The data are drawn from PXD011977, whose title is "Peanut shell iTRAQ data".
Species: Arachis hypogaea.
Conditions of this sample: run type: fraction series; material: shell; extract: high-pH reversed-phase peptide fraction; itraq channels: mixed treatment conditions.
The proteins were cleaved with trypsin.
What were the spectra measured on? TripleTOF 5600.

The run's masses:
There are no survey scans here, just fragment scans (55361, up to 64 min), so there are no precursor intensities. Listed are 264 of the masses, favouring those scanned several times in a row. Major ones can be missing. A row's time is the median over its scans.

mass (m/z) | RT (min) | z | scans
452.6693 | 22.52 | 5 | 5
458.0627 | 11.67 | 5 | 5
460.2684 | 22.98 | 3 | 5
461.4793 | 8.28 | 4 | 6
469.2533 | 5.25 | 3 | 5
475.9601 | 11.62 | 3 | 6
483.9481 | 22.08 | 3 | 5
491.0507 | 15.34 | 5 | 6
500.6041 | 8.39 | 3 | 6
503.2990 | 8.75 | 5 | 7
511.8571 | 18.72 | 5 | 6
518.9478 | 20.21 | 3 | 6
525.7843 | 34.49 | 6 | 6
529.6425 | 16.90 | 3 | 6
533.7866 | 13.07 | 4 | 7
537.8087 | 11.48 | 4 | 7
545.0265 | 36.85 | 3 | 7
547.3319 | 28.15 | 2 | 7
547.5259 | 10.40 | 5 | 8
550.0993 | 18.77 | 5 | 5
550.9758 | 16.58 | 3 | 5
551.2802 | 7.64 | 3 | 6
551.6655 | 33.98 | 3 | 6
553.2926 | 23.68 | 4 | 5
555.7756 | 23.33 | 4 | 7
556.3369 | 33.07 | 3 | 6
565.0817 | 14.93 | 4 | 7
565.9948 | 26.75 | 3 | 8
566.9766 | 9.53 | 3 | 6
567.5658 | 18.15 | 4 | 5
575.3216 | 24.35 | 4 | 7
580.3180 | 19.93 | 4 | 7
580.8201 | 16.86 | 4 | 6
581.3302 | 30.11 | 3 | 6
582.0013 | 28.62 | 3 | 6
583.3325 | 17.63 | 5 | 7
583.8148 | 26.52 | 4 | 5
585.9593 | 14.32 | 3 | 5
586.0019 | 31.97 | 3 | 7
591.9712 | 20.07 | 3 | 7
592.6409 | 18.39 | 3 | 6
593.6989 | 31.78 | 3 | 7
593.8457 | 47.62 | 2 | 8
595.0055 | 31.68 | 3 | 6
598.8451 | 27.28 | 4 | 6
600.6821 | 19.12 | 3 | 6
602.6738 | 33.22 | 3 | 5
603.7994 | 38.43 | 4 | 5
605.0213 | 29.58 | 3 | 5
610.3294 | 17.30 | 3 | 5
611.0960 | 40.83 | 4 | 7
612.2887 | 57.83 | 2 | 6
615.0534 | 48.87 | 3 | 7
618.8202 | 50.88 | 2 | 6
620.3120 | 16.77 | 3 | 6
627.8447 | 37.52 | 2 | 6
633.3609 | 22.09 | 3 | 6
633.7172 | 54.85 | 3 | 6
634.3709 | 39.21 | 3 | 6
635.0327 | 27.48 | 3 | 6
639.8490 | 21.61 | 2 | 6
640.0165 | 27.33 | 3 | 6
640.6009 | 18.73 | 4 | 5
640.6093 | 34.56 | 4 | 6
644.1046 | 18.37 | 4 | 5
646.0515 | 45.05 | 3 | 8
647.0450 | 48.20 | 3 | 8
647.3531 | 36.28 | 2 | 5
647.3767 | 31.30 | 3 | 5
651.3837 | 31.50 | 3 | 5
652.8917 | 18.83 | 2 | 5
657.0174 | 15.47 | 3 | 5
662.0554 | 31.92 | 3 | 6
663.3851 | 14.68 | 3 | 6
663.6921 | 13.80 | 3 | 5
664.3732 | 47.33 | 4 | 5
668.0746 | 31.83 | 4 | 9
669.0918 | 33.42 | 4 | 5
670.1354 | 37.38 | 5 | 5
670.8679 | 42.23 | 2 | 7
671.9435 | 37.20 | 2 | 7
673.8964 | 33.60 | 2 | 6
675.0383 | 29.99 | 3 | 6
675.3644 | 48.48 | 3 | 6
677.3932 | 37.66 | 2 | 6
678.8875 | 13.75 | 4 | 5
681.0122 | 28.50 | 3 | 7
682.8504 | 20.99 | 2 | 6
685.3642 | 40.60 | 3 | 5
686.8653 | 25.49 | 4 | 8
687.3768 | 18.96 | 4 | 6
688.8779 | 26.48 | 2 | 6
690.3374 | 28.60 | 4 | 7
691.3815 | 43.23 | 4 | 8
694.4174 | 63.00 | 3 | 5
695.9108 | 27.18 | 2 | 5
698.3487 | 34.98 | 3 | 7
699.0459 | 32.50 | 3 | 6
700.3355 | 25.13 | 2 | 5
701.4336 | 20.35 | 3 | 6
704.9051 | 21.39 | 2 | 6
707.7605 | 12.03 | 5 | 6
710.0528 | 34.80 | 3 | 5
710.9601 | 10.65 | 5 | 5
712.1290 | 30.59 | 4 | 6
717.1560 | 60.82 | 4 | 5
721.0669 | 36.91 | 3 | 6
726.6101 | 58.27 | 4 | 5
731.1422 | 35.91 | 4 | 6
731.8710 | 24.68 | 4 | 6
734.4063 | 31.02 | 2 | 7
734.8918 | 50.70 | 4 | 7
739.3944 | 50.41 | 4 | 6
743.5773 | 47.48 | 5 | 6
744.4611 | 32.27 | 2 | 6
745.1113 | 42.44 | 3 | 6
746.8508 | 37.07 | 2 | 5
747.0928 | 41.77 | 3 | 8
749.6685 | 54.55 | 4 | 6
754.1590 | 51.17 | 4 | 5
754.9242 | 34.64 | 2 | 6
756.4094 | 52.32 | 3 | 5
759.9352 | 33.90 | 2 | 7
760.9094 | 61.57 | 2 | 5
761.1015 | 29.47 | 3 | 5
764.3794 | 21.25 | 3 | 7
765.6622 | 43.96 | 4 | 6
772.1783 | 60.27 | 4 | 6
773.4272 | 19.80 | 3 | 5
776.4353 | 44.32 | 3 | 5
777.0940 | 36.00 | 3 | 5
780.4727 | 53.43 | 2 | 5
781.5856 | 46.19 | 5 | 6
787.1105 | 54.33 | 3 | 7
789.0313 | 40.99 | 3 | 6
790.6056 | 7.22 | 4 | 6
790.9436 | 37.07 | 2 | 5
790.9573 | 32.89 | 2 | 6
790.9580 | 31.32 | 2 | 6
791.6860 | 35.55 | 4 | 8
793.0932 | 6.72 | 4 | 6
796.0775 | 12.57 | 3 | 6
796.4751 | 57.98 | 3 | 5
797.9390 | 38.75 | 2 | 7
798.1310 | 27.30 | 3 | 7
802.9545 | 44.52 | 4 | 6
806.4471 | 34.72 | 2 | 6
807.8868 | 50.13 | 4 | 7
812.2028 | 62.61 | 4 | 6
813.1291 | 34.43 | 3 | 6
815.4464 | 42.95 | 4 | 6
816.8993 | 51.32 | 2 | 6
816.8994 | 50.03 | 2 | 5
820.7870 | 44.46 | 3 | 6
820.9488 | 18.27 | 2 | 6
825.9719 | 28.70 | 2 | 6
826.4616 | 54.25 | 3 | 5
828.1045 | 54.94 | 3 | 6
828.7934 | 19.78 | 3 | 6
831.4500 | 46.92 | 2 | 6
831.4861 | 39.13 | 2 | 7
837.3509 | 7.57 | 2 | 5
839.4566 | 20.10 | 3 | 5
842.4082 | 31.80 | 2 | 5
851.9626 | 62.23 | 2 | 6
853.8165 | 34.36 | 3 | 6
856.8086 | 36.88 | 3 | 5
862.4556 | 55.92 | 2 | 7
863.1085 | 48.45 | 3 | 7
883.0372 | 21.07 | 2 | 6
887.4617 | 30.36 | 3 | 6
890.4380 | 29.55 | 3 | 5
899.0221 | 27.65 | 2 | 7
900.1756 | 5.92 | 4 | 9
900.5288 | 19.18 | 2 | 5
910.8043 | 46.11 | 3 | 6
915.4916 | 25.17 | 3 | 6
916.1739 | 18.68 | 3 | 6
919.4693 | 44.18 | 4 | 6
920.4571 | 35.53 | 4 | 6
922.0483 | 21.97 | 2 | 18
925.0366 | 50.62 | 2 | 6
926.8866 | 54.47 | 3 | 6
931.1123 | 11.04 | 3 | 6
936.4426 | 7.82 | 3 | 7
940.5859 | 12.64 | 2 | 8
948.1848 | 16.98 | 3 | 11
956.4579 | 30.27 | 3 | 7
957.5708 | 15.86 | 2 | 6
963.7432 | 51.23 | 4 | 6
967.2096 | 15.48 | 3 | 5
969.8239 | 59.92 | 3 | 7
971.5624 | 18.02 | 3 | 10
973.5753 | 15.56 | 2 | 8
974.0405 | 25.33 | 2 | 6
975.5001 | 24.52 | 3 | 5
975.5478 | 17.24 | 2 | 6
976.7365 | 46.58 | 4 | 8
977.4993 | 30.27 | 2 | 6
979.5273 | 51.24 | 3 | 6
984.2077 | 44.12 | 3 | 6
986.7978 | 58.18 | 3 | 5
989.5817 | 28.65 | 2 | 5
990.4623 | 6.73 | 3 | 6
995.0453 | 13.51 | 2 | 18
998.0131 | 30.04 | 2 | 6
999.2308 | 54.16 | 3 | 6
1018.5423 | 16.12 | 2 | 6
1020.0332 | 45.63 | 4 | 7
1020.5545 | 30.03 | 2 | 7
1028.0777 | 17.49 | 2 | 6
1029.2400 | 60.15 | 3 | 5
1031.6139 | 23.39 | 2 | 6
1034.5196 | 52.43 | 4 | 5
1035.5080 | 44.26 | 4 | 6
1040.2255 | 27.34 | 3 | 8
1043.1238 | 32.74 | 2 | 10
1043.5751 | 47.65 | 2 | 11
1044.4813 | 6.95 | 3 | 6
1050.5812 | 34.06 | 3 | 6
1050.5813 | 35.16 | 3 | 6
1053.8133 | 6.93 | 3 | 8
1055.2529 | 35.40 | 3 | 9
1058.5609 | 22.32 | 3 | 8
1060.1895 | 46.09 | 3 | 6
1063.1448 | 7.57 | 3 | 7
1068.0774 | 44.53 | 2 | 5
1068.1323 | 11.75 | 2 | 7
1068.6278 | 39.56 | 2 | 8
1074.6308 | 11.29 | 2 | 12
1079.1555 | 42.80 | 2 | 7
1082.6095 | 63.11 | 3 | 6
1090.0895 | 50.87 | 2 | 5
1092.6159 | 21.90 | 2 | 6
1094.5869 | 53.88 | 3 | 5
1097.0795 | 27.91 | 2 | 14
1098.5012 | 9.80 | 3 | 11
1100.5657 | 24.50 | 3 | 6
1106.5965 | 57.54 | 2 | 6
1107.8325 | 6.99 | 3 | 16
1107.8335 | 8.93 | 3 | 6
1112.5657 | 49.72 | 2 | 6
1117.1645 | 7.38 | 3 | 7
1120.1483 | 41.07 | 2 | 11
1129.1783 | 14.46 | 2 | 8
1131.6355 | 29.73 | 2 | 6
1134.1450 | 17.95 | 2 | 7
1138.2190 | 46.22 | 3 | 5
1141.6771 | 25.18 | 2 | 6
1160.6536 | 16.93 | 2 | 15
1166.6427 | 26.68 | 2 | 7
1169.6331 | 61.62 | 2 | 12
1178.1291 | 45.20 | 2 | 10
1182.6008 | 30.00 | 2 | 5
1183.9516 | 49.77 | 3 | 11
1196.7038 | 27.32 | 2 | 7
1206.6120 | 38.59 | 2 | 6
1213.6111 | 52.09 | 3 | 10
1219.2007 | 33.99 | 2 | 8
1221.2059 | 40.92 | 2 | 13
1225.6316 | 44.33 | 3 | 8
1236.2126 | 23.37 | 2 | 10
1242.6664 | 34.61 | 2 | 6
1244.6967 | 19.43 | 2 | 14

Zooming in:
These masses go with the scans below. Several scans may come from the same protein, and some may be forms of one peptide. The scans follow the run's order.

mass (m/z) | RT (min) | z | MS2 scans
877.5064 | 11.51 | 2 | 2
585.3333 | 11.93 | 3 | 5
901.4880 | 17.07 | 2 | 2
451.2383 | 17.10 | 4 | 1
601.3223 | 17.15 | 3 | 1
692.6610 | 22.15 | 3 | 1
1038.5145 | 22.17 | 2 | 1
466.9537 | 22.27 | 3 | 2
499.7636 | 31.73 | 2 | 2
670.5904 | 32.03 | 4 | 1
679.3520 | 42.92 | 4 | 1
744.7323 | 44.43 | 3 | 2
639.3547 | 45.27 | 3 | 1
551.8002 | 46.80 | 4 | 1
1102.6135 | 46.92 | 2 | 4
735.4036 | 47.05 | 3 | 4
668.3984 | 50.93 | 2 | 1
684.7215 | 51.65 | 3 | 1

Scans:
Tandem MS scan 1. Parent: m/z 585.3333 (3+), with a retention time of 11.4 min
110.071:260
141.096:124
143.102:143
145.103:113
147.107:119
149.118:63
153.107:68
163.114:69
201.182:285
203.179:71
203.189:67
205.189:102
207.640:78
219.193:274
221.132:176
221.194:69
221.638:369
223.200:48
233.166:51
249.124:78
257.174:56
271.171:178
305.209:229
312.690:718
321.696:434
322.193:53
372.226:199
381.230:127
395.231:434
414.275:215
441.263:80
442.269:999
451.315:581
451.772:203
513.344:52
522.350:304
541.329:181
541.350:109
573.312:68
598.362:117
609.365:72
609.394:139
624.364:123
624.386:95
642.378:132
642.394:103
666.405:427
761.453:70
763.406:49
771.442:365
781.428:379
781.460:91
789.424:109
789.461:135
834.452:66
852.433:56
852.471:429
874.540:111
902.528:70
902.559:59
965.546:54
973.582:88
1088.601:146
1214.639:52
First choice: [+304.2054]-HVTFLADGSAK[+304.2054]
Match confidence: very strong
Competing matches: n/a
Protein: Glutaredoxin-dependent peroxiredoxin (Ahy_B05g074802, Q06H32)
Annotation: immonium H at 110.07, b1++ at 221.64, internal TF at 249.12, b2++ at 271.17, cleaved tag at 305.21, b3-H2O++ at 312.69, b3++ at 321.70, b4++ at 395.23, a1 at 414.28, b1 at 442.27, y1 at 451.32, b5++ at 451.77, a2 at 513.34, y2 at 522.35, b2 at 541.35, b8++ at 573.31, y3 at 609.39, b3-H2O at 624.39, b3 at 642.39, y4 at 666.41, a4 at 761.45, y5-H2O at 763.41, b4-H2O at 771.44, y5 at 781.43, b4 at 789.46, y6-H2O at 834.45, y6 at 852.47, a5 at 874.54, b5 at 902.53, y7 at 965.55, b6 at 973.58, b7 at 1088.60, b9-H2O at 1214.64

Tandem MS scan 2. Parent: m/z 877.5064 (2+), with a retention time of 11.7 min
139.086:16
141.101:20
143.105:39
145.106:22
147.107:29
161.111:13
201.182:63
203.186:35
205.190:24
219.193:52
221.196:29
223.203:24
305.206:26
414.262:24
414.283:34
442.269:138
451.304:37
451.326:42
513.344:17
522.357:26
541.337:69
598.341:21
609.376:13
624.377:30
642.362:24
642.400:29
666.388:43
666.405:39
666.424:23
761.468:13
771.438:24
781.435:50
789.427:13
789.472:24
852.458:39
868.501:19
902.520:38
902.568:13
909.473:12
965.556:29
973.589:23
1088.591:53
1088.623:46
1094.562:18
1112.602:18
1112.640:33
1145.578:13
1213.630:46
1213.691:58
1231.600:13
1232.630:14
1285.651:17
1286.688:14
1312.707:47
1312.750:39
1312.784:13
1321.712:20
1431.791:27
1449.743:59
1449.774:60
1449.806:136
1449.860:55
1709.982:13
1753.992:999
Same neutral mass as scan 1, in a different charge state and at about the same time. The peaks in common include scan 1's b6, b7, y1, y2, y4, y5, y6 and y7.
First choice: [+304.2054]-HVTFLADGSAK[+304.2054]
Match confidence: very strong
Competing matches: n/a
Protein: Glutaredoxin-dependent peroxiredoxin (Ahy_B05g074802, Q06H32)
Annotation: a1 at 414.28, b1 at 442.27, y1 at 451.33, a2 at 513.34, y2 at 522.36, b2 at 541.34, y9-H2O++ at 598.34, y3 at 609.38, b3-H2O at 624.38, b3 at 642.40, y4 at 666.41, b4-H2O at 771.44, y5 at 781.44, y6 at 852.46, parent-H2O++ at 868.50, y7 at 965.56, b6 at 973.59, b7 at 1088.59, y8 at 1112.64, y9 at 1213.69, y10 at 1312.75

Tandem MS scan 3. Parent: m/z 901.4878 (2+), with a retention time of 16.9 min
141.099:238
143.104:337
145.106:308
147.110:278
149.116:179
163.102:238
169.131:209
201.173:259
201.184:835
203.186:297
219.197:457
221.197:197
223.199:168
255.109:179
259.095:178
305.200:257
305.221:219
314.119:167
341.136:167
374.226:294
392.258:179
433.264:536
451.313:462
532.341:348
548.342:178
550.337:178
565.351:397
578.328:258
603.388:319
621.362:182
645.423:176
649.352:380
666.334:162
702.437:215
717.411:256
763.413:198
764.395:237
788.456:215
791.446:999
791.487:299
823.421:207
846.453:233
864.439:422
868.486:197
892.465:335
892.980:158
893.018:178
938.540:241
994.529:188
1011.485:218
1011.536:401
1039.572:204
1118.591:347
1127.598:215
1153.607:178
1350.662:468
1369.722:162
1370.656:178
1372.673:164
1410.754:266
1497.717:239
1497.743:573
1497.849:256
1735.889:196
First choice: [+304.2054]-SWANTFPENK[+304.2054]
Match confidence: very strong
Competing matches: n/a
Protein: Glutaredoxin-dependent peroxiredoxin (Ahy_B05g074802, Q06H32)
Annotation: y1 at 451.31, y2-NH3 at 548.34, a2 at 550.34, y2 at 565.35, b2 at 578.33, a3 at 621.36, b3 at 649.35, b4 at 763.41, y4 at 791.45, b5-H2O at 846.45, b5 at 864.44, parent-H2O++ at 892.47, parent-NH3++ at 892.98, y5 at 938.54, b6 at 1011.54, y6 at 1039.57, y7 at 1153.61, y9 at 1410.75

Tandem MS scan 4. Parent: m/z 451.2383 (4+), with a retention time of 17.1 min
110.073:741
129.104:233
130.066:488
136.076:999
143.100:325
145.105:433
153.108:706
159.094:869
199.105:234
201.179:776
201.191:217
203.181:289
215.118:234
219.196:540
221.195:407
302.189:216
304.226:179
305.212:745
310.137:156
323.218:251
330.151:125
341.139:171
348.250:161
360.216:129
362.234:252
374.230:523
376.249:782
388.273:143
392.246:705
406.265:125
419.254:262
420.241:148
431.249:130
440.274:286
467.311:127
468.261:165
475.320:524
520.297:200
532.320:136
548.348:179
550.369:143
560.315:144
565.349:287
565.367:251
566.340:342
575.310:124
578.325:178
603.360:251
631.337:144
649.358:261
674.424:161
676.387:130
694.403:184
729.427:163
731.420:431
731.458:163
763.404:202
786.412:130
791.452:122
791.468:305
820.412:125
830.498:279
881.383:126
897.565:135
The same neutral mass as scan 3, at another charge and at about the same time. Shared peaks include scan 3's b2, b3, b4 and y4.
First choice: [+304.2054]-SWANTFPENK[+304.2054]
Match confidence: very strong
Competing matches: n/a
Protein: Glutaredoxin-dependent peroxiredoxin (Ahy_B05g074802, Q06H32)
Annotation: immonium W at 159.09, cleaved tag at 305.21, b1 at 392.25, y6++ at 520.30, b2-H2O at 560.32, y2 at 565.37, b2 at 578.33, b3 at 649.36, y3-H2O at 676.39, y3 at 694.40, b4 at 763.40, y4 at 791.45

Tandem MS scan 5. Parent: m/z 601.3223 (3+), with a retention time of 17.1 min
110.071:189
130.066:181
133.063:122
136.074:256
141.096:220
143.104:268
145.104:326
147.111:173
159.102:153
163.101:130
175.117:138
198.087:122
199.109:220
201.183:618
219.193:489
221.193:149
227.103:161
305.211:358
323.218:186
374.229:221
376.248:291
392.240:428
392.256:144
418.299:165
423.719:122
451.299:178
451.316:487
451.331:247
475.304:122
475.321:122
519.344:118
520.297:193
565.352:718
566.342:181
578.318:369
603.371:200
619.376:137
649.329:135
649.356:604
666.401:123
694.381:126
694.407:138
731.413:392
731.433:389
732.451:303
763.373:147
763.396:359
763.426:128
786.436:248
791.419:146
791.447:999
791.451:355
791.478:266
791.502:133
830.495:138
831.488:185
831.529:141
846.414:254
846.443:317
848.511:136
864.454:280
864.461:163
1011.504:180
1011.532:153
The same neutral mass as scan 3, at another charge and at about the same time. Shared peaks include scan 3's b2, b3, b4, b5, b6, y1, y2 and y4.
First choice: [+304.2054]-SWANTFPENK[+304.2054]
Match confidence: very strong
Competing matches: n/a
Protein: Glutaredoxin-dependent peroxiredoxin (Ahy_B05g074802, Q06H32)
Annotation: cleaved tag at 305.21, b1 at 392.24, y1 at 451.32, y6++ at 520.30, y2 at 565.35, b2 at 578.32, b3 at 649.36, y3 at 694.41, b4 at 763.40, y4 at 791.45, b5-H2O at 846.44, b5 at 864.45, b6 at 1011.53

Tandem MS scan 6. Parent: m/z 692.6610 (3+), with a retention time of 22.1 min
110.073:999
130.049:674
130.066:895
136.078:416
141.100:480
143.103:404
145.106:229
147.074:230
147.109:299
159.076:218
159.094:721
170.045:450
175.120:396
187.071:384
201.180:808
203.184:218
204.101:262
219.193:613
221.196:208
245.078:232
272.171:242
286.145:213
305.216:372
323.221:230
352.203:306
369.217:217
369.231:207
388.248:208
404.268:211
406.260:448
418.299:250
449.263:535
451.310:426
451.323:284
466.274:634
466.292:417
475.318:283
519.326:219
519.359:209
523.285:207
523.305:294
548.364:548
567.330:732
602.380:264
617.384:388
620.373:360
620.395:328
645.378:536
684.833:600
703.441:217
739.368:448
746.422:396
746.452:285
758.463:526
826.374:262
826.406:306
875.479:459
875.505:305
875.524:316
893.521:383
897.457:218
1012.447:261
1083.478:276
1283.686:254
First choice: [+304.2054]-SGPVLHQDDDIFDEGQ
Match confidence: strong
Competing matches: n/a
Protein: Uncharacterized protein (Ahy_B03g066267, A0A445A3N5)
Annotation: immonium H at 110.07, y1-NH3 at 130.05, y1 at 147.07, y2-NH3 at 187.07, y2 at 204.10, b2 at 449.26, a4 at 617.38, b4 at 645.38, b10++ at 684.83, b5 at 758.46

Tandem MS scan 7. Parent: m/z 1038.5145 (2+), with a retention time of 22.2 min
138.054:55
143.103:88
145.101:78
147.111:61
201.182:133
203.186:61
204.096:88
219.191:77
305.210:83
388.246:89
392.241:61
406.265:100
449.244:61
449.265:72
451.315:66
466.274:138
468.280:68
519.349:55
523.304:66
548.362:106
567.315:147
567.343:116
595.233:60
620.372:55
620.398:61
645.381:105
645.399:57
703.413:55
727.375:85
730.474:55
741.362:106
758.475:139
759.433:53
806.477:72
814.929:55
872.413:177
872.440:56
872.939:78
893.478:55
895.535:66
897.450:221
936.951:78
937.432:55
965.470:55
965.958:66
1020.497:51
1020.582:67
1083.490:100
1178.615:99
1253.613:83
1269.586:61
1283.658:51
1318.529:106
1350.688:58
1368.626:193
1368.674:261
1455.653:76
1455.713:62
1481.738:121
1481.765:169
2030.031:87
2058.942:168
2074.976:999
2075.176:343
Same neutral mass as scan 6, in a different charge state and at about the same time. Shared peaks include scan 6's b2, b4, b5 and y2.
First choice: [+304.2054]-SGPVLHQDDDIFDEGQ
Match confidence: very strong
Competing matches: n/a
Protein: Uncharacterized protein (Ahy_B03g066267, A0A445A3N5)
Annotation: y2 at 204.10, b1 at 392.24, b2 at 449.27, y5 at 595.23, b4 at 645.38, b5 at 758.48, b12++ at 814.93, b13++ at 872.44, b13++ isotope at 872.94, b6 at 895.54, b14++ at 936.95, b15++ at 965.47, y11 at 1318.53, b10 at 1368.67, b11 at 1481.77

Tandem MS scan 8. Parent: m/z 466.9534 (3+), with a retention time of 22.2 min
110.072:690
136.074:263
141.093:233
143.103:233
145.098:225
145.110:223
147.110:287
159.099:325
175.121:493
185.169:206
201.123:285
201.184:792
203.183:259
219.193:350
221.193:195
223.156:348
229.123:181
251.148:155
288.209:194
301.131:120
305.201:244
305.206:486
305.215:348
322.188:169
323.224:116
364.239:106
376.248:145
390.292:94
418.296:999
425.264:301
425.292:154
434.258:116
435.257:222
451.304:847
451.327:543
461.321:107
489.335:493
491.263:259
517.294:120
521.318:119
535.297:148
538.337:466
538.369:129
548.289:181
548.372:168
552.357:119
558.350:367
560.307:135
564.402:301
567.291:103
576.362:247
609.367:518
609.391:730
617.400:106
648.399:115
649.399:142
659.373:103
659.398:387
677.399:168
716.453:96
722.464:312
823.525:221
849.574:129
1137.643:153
First choice: [+304.2054]-LASTIAIHIR
Match confidence: very strong
Competing matches: n/a
Protein: Large ribosomal subunit protein uL13c (Ahy_B09g095475, A0A444XEX7)
Annotation: immonium H at 110.07, y1 at 175.12, y5++ at 305.20, cleaved tag at 305.22, internal AIH at 322.19, b1 at 418.30, y3 at 425.26, b2 at 489.34, y4-NH3 at 521.32, y4 at 538.34, a3 at 548.37, b3-H2O at 558.35, b3 at 576.36, y5 at 609.39, b4-H2O at 659.40, y6 at 722.46, y7 at 823.53

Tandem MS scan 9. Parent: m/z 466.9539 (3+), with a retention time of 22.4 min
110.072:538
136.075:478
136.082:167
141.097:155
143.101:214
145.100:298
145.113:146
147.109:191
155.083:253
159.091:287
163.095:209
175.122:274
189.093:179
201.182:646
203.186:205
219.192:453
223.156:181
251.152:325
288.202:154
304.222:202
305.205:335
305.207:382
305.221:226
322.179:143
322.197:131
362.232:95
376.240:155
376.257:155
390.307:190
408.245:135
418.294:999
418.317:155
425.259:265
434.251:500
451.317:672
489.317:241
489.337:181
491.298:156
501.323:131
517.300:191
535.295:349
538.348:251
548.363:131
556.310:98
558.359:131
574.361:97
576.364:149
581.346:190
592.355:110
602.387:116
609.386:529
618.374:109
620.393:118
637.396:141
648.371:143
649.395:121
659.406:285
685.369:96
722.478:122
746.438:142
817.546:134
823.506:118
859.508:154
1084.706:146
Same precursor as scan 8 and at about the same time. Shared peaks include scan 8's b1, b2, b3, y1, y3, y4, y5 and y6.
First choice: [+304.2054]-LASTIAIHIR
Match confidence: very strong
Competing matches: n/a
Protein: Large ribosomal subunit protein uL13c (Ahy_B09g095475, A0A444XEX7)
Annotation: immonium H at 110.07, y1 at 175.12, y2 at 288.20, a1 at 390.31, b1 at 418.29, y3 at 425.26, b2 at 489.34, y9++ at 491.30, y4 at 538.35, a3 at 548.36, b3-H2O at 558.36, b3 at 576.36, y5-NH3 at 592.36, y5 at 609.39, b4-H2O at 659.41, y6 at 722.48, y7 at 823.51

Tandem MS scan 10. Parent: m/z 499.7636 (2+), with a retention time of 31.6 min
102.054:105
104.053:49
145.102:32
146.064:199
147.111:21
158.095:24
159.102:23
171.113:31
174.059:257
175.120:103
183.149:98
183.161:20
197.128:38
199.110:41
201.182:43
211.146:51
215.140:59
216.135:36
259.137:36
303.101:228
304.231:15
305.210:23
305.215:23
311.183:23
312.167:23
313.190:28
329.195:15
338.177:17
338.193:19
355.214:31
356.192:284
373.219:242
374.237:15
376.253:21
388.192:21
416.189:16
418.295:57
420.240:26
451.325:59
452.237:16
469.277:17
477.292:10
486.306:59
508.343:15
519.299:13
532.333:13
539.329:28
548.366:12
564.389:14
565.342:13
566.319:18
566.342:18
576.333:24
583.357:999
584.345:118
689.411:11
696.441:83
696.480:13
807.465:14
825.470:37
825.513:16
First choice: [+42.0106]-MEIPIPTR
Match confidence: very strong
Competing matches: n/a
Protein: aminobutyraldehyde dehydrogenase (Ahy_A01g001790, A0A445EPG6)
Annotation: immonium E at 102.05, immonium M at 104.05, a1 at 146.06, y1-NH3 at 158.10, internal PT-CO at 171.11, b1 at 174.06, y1 at 175.12, internal IP-CO at 183.15, internal PT at 199.11, internal IP at 211.15, y2-NH3 at 259.14, b2 at 303.10, y3-H2O at 355.21, y3-NH3 at 356.19, y3 at 373.22, a3 at 388.19, b3 at 416.19, y4-NH3 at 469.28, y4 at 486.31, y5-H2O at 565.34, y5 at 583.36, y6 at 696.44, y7-H2O at 807.47, y7 at 825.47

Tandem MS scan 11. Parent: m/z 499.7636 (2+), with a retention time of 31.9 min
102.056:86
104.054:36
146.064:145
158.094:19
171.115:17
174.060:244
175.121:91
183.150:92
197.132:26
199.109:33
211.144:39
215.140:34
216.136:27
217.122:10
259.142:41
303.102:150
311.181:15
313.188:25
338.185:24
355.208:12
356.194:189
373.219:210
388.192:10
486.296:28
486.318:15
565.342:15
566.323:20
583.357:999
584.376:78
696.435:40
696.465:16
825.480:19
The same precursor as scan 10 and at about the same time. The peaks in common include that scan's b1, b2, y1, y3, y4, y5, y6 and y7.
First choice: [+42.0106]-MEIPIPTR
Match confidence: very strong
Competing matches: n/a
Protein: aminobutyraldehyde dehydrogenase (Ahy_A01g001790, A0A445EPG6)
Annotation: immonium E at 102.06, immonium M at 104.05, a1 at 146.06, y1-NH3 at 158.09, b1 at 174.06, y1 at 175.12, internal IP-CO at 183.15, internal PT at 199.11, internal IP at 211.14, y2-NH3 at 259.14, b2 at 303.10, y3-H2O at 355.21, y3-NH3 at 356.19, y3 at 373.22, a3 at 388.19, y4 at 486.30, y5-H2O at 565.34, y5-NH3 at 566.32, y5 at 583.36, y6 at 696.44, y7 at 825.48

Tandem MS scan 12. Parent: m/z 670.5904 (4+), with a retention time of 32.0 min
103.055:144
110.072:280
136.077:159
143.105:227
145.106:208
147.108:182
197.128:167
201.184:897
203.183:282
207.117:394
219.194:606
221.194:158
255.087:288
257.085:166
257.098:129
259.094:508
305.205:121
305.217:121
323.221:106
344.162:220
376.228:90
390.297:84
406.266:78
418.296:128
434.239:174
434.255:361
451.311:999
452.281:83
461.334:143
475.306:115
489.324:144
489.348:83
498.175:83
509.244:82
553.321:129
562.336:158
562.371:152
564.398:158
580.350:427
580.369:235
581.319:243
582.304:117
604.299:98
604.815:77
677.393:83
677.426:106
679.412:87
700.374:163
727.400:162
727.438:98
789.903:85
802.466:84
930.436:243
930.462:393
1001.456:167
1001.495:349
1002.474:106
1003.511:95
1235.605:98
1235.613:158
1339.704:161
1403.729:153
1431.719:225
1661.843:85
First choice: [+304.2054]-EFFSDAPHPVFTGESFEK[+304.2054]
Match confidence: very strong
Competing matches: n/a
Protein: Intron-binding protein aquarius (Ahy_B02g059565, A0A445AGU3)
Annotation: immonium H at 110.07, a1 at 406.27, b1 at 434.26, y1 at 451.31, a2 at 553.32, y2 at 580.37, b2 at 581.32, y3 at 727.44, b11++ at 789.90, b5 at 930.46, b6 at 1001.50, b8 at 1235.61, a10 at 1403.73, b10 at 1431.72, b12-H2O at 1661.84

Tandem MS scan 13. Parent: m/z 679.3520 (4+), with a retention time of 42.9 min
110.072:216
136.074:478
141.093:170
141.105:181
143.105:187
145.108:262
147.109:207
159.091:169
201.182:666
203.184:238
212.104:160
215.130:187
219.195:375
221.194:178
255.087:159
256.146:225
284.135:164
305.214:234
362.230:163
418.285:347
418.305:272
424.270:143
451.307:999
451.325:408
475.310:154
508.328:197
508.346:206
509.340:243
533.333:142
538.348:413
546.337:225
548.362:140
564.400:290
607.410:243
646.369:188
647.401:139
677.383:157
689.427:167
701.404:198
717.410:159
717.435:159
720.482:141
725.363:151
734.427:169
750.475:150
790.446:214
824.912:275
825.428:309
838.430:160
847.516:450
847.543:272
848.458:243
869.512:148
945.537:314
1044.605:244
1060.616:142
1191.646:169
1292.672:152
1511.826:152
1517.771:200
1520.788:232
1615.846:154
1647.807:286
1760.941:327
First choice: [+304.2054]-LGGNAMLVDAEHAFDPAYSK[+304.2054]
Match confidence: strong
Competing matches: n/a
Protein: Uncharacterized protein (Ahy_B03g066267, A0A445A3N5)
Annotation: immonium H at 110.07, immonium Y at 136.07, cleaved tag at 305.21, y1 at 451.33, b2 at 475.31, y2 at 538.35, a5 at 689.43, y3 at 701.40, b5 at 717.41, b6 at 848.46, y5 at 869.51, b8 at 1060.62

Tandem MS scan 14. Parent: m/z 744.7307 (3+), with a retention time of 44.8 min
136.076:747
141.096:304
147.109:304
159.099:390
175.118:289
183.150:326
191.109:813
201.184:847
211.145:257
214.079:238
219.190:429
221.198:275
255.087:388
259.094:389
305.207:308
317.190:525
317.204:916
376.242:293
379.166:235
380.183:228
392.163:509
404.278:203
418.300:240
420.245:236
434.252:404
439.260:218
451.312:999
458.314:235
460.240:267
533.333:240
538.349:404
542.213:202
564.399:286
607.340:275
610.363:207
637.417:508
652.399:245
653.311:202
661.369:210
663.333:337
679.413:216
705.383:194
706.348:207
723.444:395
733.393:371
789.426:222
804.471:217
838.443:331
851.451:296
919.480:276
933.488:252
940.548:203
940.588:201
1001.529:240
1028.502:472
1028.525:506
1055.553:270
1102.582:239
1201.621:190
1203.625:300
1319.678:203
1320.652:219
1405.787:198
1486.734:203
First choice: [+304.2054]-ELGEWGLDN[+0.9840]YLSVK[+304.2054]
Match confidence: very weak
Competing matches: [+304.2054]-ELGEWGLDNYLSVK[+304.2054] selected as M+1 (very weak)
Protein: aminobutyraldehyde dehydrogenase (Ahy_A01g001790, A0A445EPG6), if the peptide is right
Annotation, taking the likeliest candidate: immonium Y at 136.08, b1 at 434.25, y1 at 451.31, y3 at 637.42, b4 at 733.39, b5 at 919.48

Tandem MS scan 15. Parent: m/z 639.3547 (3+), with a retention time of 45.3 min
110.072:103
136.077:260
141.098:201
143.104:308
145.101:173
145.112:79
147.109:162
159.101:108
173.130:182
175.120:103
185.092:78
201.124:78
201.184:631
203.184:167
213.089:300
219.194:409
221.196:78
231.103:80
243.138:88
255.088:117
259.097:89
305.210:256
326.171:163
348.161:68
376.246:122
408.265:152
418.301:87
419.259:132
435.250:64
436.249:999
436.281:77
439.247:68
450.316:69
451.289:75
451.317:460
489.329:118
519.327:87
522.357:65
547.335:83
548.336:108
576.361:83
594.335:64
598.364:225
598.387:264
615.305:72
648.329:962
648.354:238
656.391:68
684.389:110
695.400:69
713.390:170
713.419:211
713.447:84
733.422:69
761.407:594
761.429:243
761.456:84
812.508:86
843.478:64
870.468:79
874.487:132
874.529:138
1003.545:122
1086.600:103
First choice: [+304.2054]-MPDLLETVDFK[+304.2054]
Match confidence: very strong
Competing matches: n/a
Protein: Intron-binding protein aquarius (Ahy_B02g059565, A0A445AGU3)
Annotation: cleaved tag at 305.21, internal PDL at 326.17, a1 at 408.27, b1 at 436.25, y1 at 451.32, y2 at 598.39, b3 at 648.33, y3-H2O at 695.40, y3 at 713.42, a4 at 733.42, b4 at 761.41, b5 at 874.49, b6 at 1003.55, b7-H2O at 1086.60

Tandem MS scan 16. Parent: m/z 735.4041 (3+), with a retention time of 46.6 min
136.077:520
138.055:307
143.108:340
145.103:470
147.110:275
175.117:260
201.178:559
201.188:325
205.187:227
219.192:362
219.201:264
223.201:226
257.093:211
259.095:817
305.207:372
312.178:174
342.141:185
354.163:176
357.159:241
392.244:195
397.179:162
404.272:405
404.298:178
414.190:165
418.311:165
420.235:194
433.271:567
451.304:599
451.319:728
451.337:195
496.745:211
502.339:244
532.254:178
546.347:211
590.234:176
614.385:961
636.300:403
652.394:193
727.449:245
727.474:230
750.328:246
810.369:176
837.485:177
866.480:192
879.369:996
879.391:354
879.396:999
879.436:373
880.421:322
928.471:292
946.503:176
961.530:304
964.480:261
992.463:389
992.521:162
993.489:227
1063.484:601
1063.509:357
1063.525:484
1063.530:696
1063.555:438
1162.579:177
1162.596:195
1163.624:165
First choice: [+304.2054]-SEDNEIAVIAMLYK[+304.2054]
Match confidence: very strong
Competing matches: n/a
Protein: Alpha-carbonic anhydrase domain-containing protein (Ahy_A02g005624, A0A445E7P8)
Annotation: immonium Y at 136.08, b1 at 392.24, y1 at 451.32, y2 at 614.39, y3 at 727.47, b5 at 879.40, b7 at 1063.53, b8 at 1162.60

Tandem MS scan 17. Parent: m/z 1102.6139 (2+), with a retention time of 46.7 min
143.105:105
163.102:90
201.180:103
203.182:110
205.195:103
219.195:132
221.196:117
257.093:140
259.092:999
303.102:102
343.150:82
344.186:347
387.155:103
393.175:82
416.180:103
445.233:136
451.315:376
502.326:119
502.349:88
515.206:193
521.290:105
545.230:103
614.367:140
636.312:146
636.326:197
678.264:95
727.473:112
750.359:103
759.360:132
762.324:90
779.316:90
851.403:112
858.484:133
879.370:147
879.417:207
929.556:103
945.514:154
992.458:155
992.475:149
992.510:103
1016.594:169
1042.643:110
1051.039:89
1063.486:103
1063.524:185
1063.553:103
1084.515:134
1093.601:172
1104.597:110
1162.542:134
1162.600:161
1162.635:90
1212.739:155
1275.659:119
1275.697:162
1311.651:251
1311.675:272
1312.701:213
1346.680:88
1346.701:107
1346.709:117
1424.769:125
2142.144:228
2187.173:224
The same neutral mass as scan 16, in a different charge state and at about the same time. Shared peaks include scan 16's b7, b8, y1 and y3.
First choice: [+304.2054]-SEDNEIAVIAMLYK[+304.2054]
Match confidence: very strong
Competing matches: n/a
Protein: Alpha-carbonic anhydrase domain-containing protein (Ahy_A02g005624, A0A445E7P8)
Annotation: y1 at 451.32, b2 at 521.29, b3 at 636.31, y3 at 727.47, b4 at 750.36, y5 at 929.56, b6 at 992.48, y6 at 1042.64, b7 at 1063.52, parent-H2O++ at 1093.60, b8 at 1162.60, y8 at 1212.74, b9 at 1275.66, b10 at 1346.71

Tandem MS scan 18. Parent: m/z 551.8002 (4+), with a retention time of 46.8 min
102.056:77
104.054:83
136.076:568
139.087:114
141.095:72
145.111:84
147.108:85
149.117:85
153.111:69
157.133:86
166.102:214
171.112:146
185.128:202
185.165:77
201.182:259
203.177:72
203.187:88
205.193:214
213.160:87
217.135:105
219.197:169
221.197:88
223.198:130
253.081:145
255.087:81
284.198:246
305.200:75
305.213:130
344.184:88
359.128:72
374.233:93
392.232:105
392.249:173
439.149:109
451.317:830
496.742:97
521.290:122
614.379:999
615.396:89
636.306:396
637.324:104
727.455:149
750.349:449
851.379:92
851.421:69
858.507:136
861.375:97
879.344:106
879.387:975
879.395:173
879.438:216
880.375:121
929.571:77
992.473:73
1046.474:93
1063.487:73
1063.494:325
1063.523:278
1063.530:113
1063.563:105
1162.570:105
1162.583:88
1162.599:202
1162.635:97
The same neutral mass as scan 16, at another charge and at about the same time. Recurring here: that scan's b1, b5, b7, b8, y1 and y2.
First choice: [+304.2054]-SEDNEIAVIAMLYK[+304.2054]
Match confidence: very strong
Competing matches: n/a
Protein: Alpha-carbonic anhydrase domain-containing protein (Ahy_A02g005624, A0A445E7P8)
Annotation: immonium M at 104.05, immonium Y at 136.08, internal IA-CO at 157.13, internal AV at 171.11, internal IA at 185.13, internal VI-CO at 185.17, internal VI at 213.16, internal IAV at 284.20, cleaved tag at 305.21, b1 at 392.25, y1 at 451.32, b2 at 521.29, y2 at 614.38, b3 at 636.31, y3 at 727.46, b4 at 750.35, y4 at 858.51, b5-H2O at 861.38, b5 at 879.40, b6 at 992.47, b7-NH3 at 1046.47, b7 at 1063.52, b8 at 1162.58

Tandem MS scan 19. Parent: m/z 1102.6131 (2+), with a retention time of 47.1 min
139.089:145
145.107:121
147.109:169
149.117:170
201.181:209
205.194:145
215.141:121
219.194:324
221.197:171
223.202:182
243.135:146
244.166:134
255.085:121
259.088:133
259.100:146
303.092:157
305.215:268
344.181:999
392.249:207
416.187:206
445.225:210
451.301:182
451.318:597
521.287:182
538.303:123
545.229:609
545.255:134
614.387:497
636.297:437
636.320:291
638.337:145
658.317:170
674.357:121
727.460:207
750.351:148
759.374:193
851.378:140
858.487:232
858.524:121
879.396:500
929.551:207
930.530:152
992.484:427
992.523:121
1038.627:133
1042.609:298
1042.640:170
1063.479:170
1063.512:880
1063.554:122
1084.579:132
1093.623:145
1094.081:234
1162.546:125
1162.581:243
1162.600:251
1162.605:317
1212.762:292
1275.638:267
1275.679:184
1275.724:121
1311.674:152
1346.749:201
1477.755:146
The same precursor as scan 17 and at about the same time. Shared peaks include that scan's b6, b7, b8, b9, y1, y3, y5 and y6.
First choice: [+304.2054]-SEDNEIAVIAMLYK[+304.2054]
Match confidence: very strong
Competing matches: n/a
Protein: Alpha-carbonic anhydrase domain-containing protein (Ahy_A02g005624, A0A445E7P8)
Annotation: cleaved tag at 305.22, b1 at 392.25, y1 at 451.32, b2 at 521.29, y2 at 614.39, b3 at 636.32, y3 at 727.46, b4 at 750.35, b5 at 879.40, y5 at 929.55, b6 at 992.48, y6 at 1042.64, b7 at 1063.51, parent-H2O++ at 1093.62, parent-NH3++ at 1094.08, b8 at 1162.58, b9 at 1275.68, b11 at 1477.76

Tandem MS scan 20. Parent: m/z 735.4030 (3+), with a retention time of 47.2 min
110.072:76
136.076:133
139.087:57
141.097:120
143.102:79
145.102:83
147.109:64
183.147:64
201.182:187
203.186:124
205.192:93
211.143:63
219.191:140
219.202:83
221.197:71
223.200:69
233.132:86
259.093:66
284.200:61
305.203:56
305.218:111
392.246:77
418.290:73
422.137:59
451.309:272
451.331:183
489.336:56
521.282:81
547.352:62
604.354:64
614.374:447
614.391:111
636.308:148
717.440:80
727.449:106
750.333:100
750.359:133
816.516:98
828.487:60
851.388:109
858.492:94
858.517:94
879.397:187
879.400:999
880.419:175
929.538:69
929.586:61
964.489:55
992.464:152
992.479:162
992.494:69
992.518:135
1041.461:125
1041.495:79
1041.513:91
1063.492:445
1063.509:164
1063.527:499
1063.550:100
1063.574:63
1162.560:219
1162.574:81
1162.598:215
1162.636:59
Same precursor as scan 16. The peaks in common include scan 16's b1, b5, b7, b8 and y2.
First choice: [+304.2054]-SEDNEIAVIAMLYK[+304.2054]
Match confidence: very strong
Competing matches: n/a
Protein: Alpha-carbonic anhydrase domain-containing protein (Ahy_A02g005624, A0A445E7P8)
Annotation: immonium Y at 136.08, internal IAV at 284.20, b1 at 392.25, b2 at 521.28, y2 at 614.37, b3 at 636.31, b4 at 750.36, y4 at 858.52, b5 at 879.40, y5 at 929.54, a6 at 964.49, b6 at 992.48, b7 at 1063.53, b8 at 1162.60

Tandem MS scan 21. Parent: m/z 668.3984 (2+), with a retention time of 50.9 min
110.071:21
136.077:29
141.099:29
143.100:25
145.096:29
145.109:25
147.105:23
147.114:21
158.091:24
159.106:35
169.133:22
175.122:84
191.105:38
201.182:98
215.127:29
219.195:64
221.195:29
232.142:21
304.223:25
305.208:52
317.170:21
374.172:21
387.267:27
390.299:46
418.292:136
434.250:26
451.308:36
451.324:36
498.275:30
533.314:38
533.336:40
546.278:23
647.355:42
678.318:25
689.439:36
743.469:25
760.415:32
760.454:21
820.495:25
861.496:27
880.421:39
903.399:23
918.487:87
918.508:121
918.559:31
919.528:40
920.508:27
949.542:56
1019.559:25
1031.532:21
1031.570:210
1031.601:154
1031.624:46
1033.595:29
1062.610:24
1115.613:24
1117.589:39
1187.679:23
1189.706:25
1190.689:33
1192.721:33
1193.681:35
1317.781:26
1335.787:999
First choice: [+304.2054]-IGTLMELVR
Match confidence: very strong
Competing matches: n/a
Protein: adenylate kinase (Ahy_B03g066258, A0A445A3I9)
Annotation: y1-NH3 at 158.09, y1 at 175.12, y3 at 387.27, a1 at 390.30, b1 at 418.29, y5 at 647.36, b4 at 689.44, b5 at 820.50, y7 at 861.50, y8 at 918.51, b6 at 949.54, b7 at 1062.61

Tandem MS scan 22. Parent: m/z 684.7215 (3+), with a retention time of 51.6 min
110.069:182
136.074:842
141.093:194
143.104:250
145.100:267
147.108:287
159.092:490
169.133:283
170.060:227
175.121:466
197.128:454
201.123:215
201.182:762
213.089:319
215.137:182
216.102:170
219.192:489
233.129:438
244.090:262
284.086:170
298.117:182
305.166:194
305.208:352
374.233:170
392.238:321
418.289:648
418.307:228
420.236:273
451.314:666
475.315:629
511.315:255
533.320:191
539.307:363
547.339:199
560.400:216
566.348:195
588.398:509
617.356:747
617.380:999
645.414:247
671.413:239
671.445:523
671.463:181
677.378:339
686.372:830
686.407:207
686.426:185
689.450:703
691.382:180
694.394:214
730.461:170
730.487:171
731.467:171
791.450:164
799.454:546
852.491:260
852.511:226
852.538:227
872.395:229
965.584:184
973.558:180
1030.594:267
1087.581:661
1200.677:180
First choice: [+304.2054]-SFFIPYLWQDK[+304.2054]
Match confidence: very strong
Competing matches: n/a
Protein: Mannosyltransferase (Ahy_A03g014772, A0A445DYV0)
Annotation: immonium Y at 136.07, immonium W at 159.09, cleaved tag at 305.21, b1 at 392.24, y1 at 451.31, a2 at 511.32, b2 at 539.31, b3 at 686.37, y3 at 694.39, b4 at 799.45

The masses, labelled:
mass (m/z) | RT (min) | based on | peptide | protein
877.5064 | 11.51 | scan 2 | [+304.2054]-HVTFLADGSAK[+304.2054] | Glutaredoxin-dependent peroxiredoxin (Q06H32)
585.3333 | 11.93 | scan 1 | [+304.2054]-HVTFLADGSAK[+304.2054] | Glutaredoxin-dependent peroxiredoxin (Q06H32)
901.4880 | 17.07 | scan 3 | [+304.2054]-SWANTFPENK[+304.2054] | Glutaredoxin-dependent peroxiredoxin (Q06H32)
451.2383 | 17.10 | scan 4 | [+304.2054]-SWANTFPENK[+304.2054] | Glutaredoxin-dependent peroxiredoxin (Q06H32)
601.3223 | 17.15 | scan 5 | [+304.2054]-SWANTFPENK[+304.2054] | Glutaredoxin-dependent peroxiredoxin (Q06H32)
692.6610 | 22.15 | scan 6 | [+304.2054]-SGPVLHQDDDIFDEGQ | Uncharacterized protein (A0A445A3N5)
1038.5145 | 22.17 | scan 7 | [+304.2054]-SGPVLHQDDDIFDEGQ | Uncharacterized protein (A0A445A3N5)
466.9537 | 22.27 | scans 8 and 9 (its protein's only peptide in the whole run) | [+304.2054]-LASTIAIHIR | Large ribosomal subunit protein uL13c (A0A444XEX7) (rests on one peptide)
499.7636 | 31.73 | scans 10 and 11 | [+42.0106]-MEIPIPTR | aminobutyraldehyde dehydrogenase (A0A445EPG6)
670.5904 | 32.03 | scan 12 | [+304.2054]-EFFSDAPHPVFTGESFEK[+304.2054] | Intron-binding protein aquarius (A0A445AGU3)
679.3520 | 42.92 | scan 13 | [+304.2054]-LGGNAMLVDAEHAFDPAYSK[+304.2054] | Uncharacterized protein (A0A445A3N5)
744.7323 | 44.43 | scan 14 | [+304.2054]-ELGEWGLDN[+0.9840]YLSVK[+304.2054] (only a guess) | aminobutyraldehyde dehydrogenase (A0A445EPG6), if the peptide is right
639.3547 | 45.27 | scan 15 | [+304.2054]-MPDLLETVDFK[+304.2054] | Intron-binding protein aquarius (A0A445AGU3)
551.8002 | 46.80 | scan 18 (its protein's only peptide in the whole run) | [+304.2054]-SEDNEIAVIAMLYK[+304.2054] | Alpha-carbonic anhydrase domain-containing protein (A0A445E7P8) (rests on one peptide)
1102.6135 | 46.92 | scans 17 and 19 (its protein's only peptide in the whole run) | [+304.2054]-SEDNEIAVIAMLYK[+304.2054] | Alpha-carbonic anhydrase domain-containing protein (A0A445E7P8) (rests on one peptide)
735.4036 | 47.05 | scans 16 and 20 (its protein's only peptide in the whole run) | [+304.2054]-SEDNEIAVIAMLYK[+304.2054] | Alpha-carbonic anhydrase domain-containing protein (A0A445E7P8) (rests on one peptide)
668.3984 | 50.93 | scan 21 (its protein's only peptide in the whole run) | [+304.2054]-IGTLMELVR | adenylate kinase (A0A445A3I9) (rests on one peptide)
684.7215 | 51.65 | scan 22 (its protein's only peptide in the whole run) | [+304.2054]-SFFIPYLWQDK[+304.2054] | Mannosyltransferase (A0A445DYV0) (rests on one peptide)

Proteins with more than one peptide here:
- Scans 1, 2, 3, 4 and 5: 2 peptides of Glutaredoxin-dependent peroxiredoxin (Ahy_B05g074802, Q06H32). These scans cover residues 87-107 of its 162 residues.
- Scans 6, 7 and 13: 2 peptides of Uncharacterized protein (Ahy_B03g066267, A0A445A3N5). These scans cover residues 147-166 and 404-419 of its 419 residues.
- Scans 12 and 15: 2 peptides of Intron-binding protein aquarius (Ahy_B02g059565, A0A445AGU3). These scans cover residues 753-763 and 1030-1047 of its 1571 residues.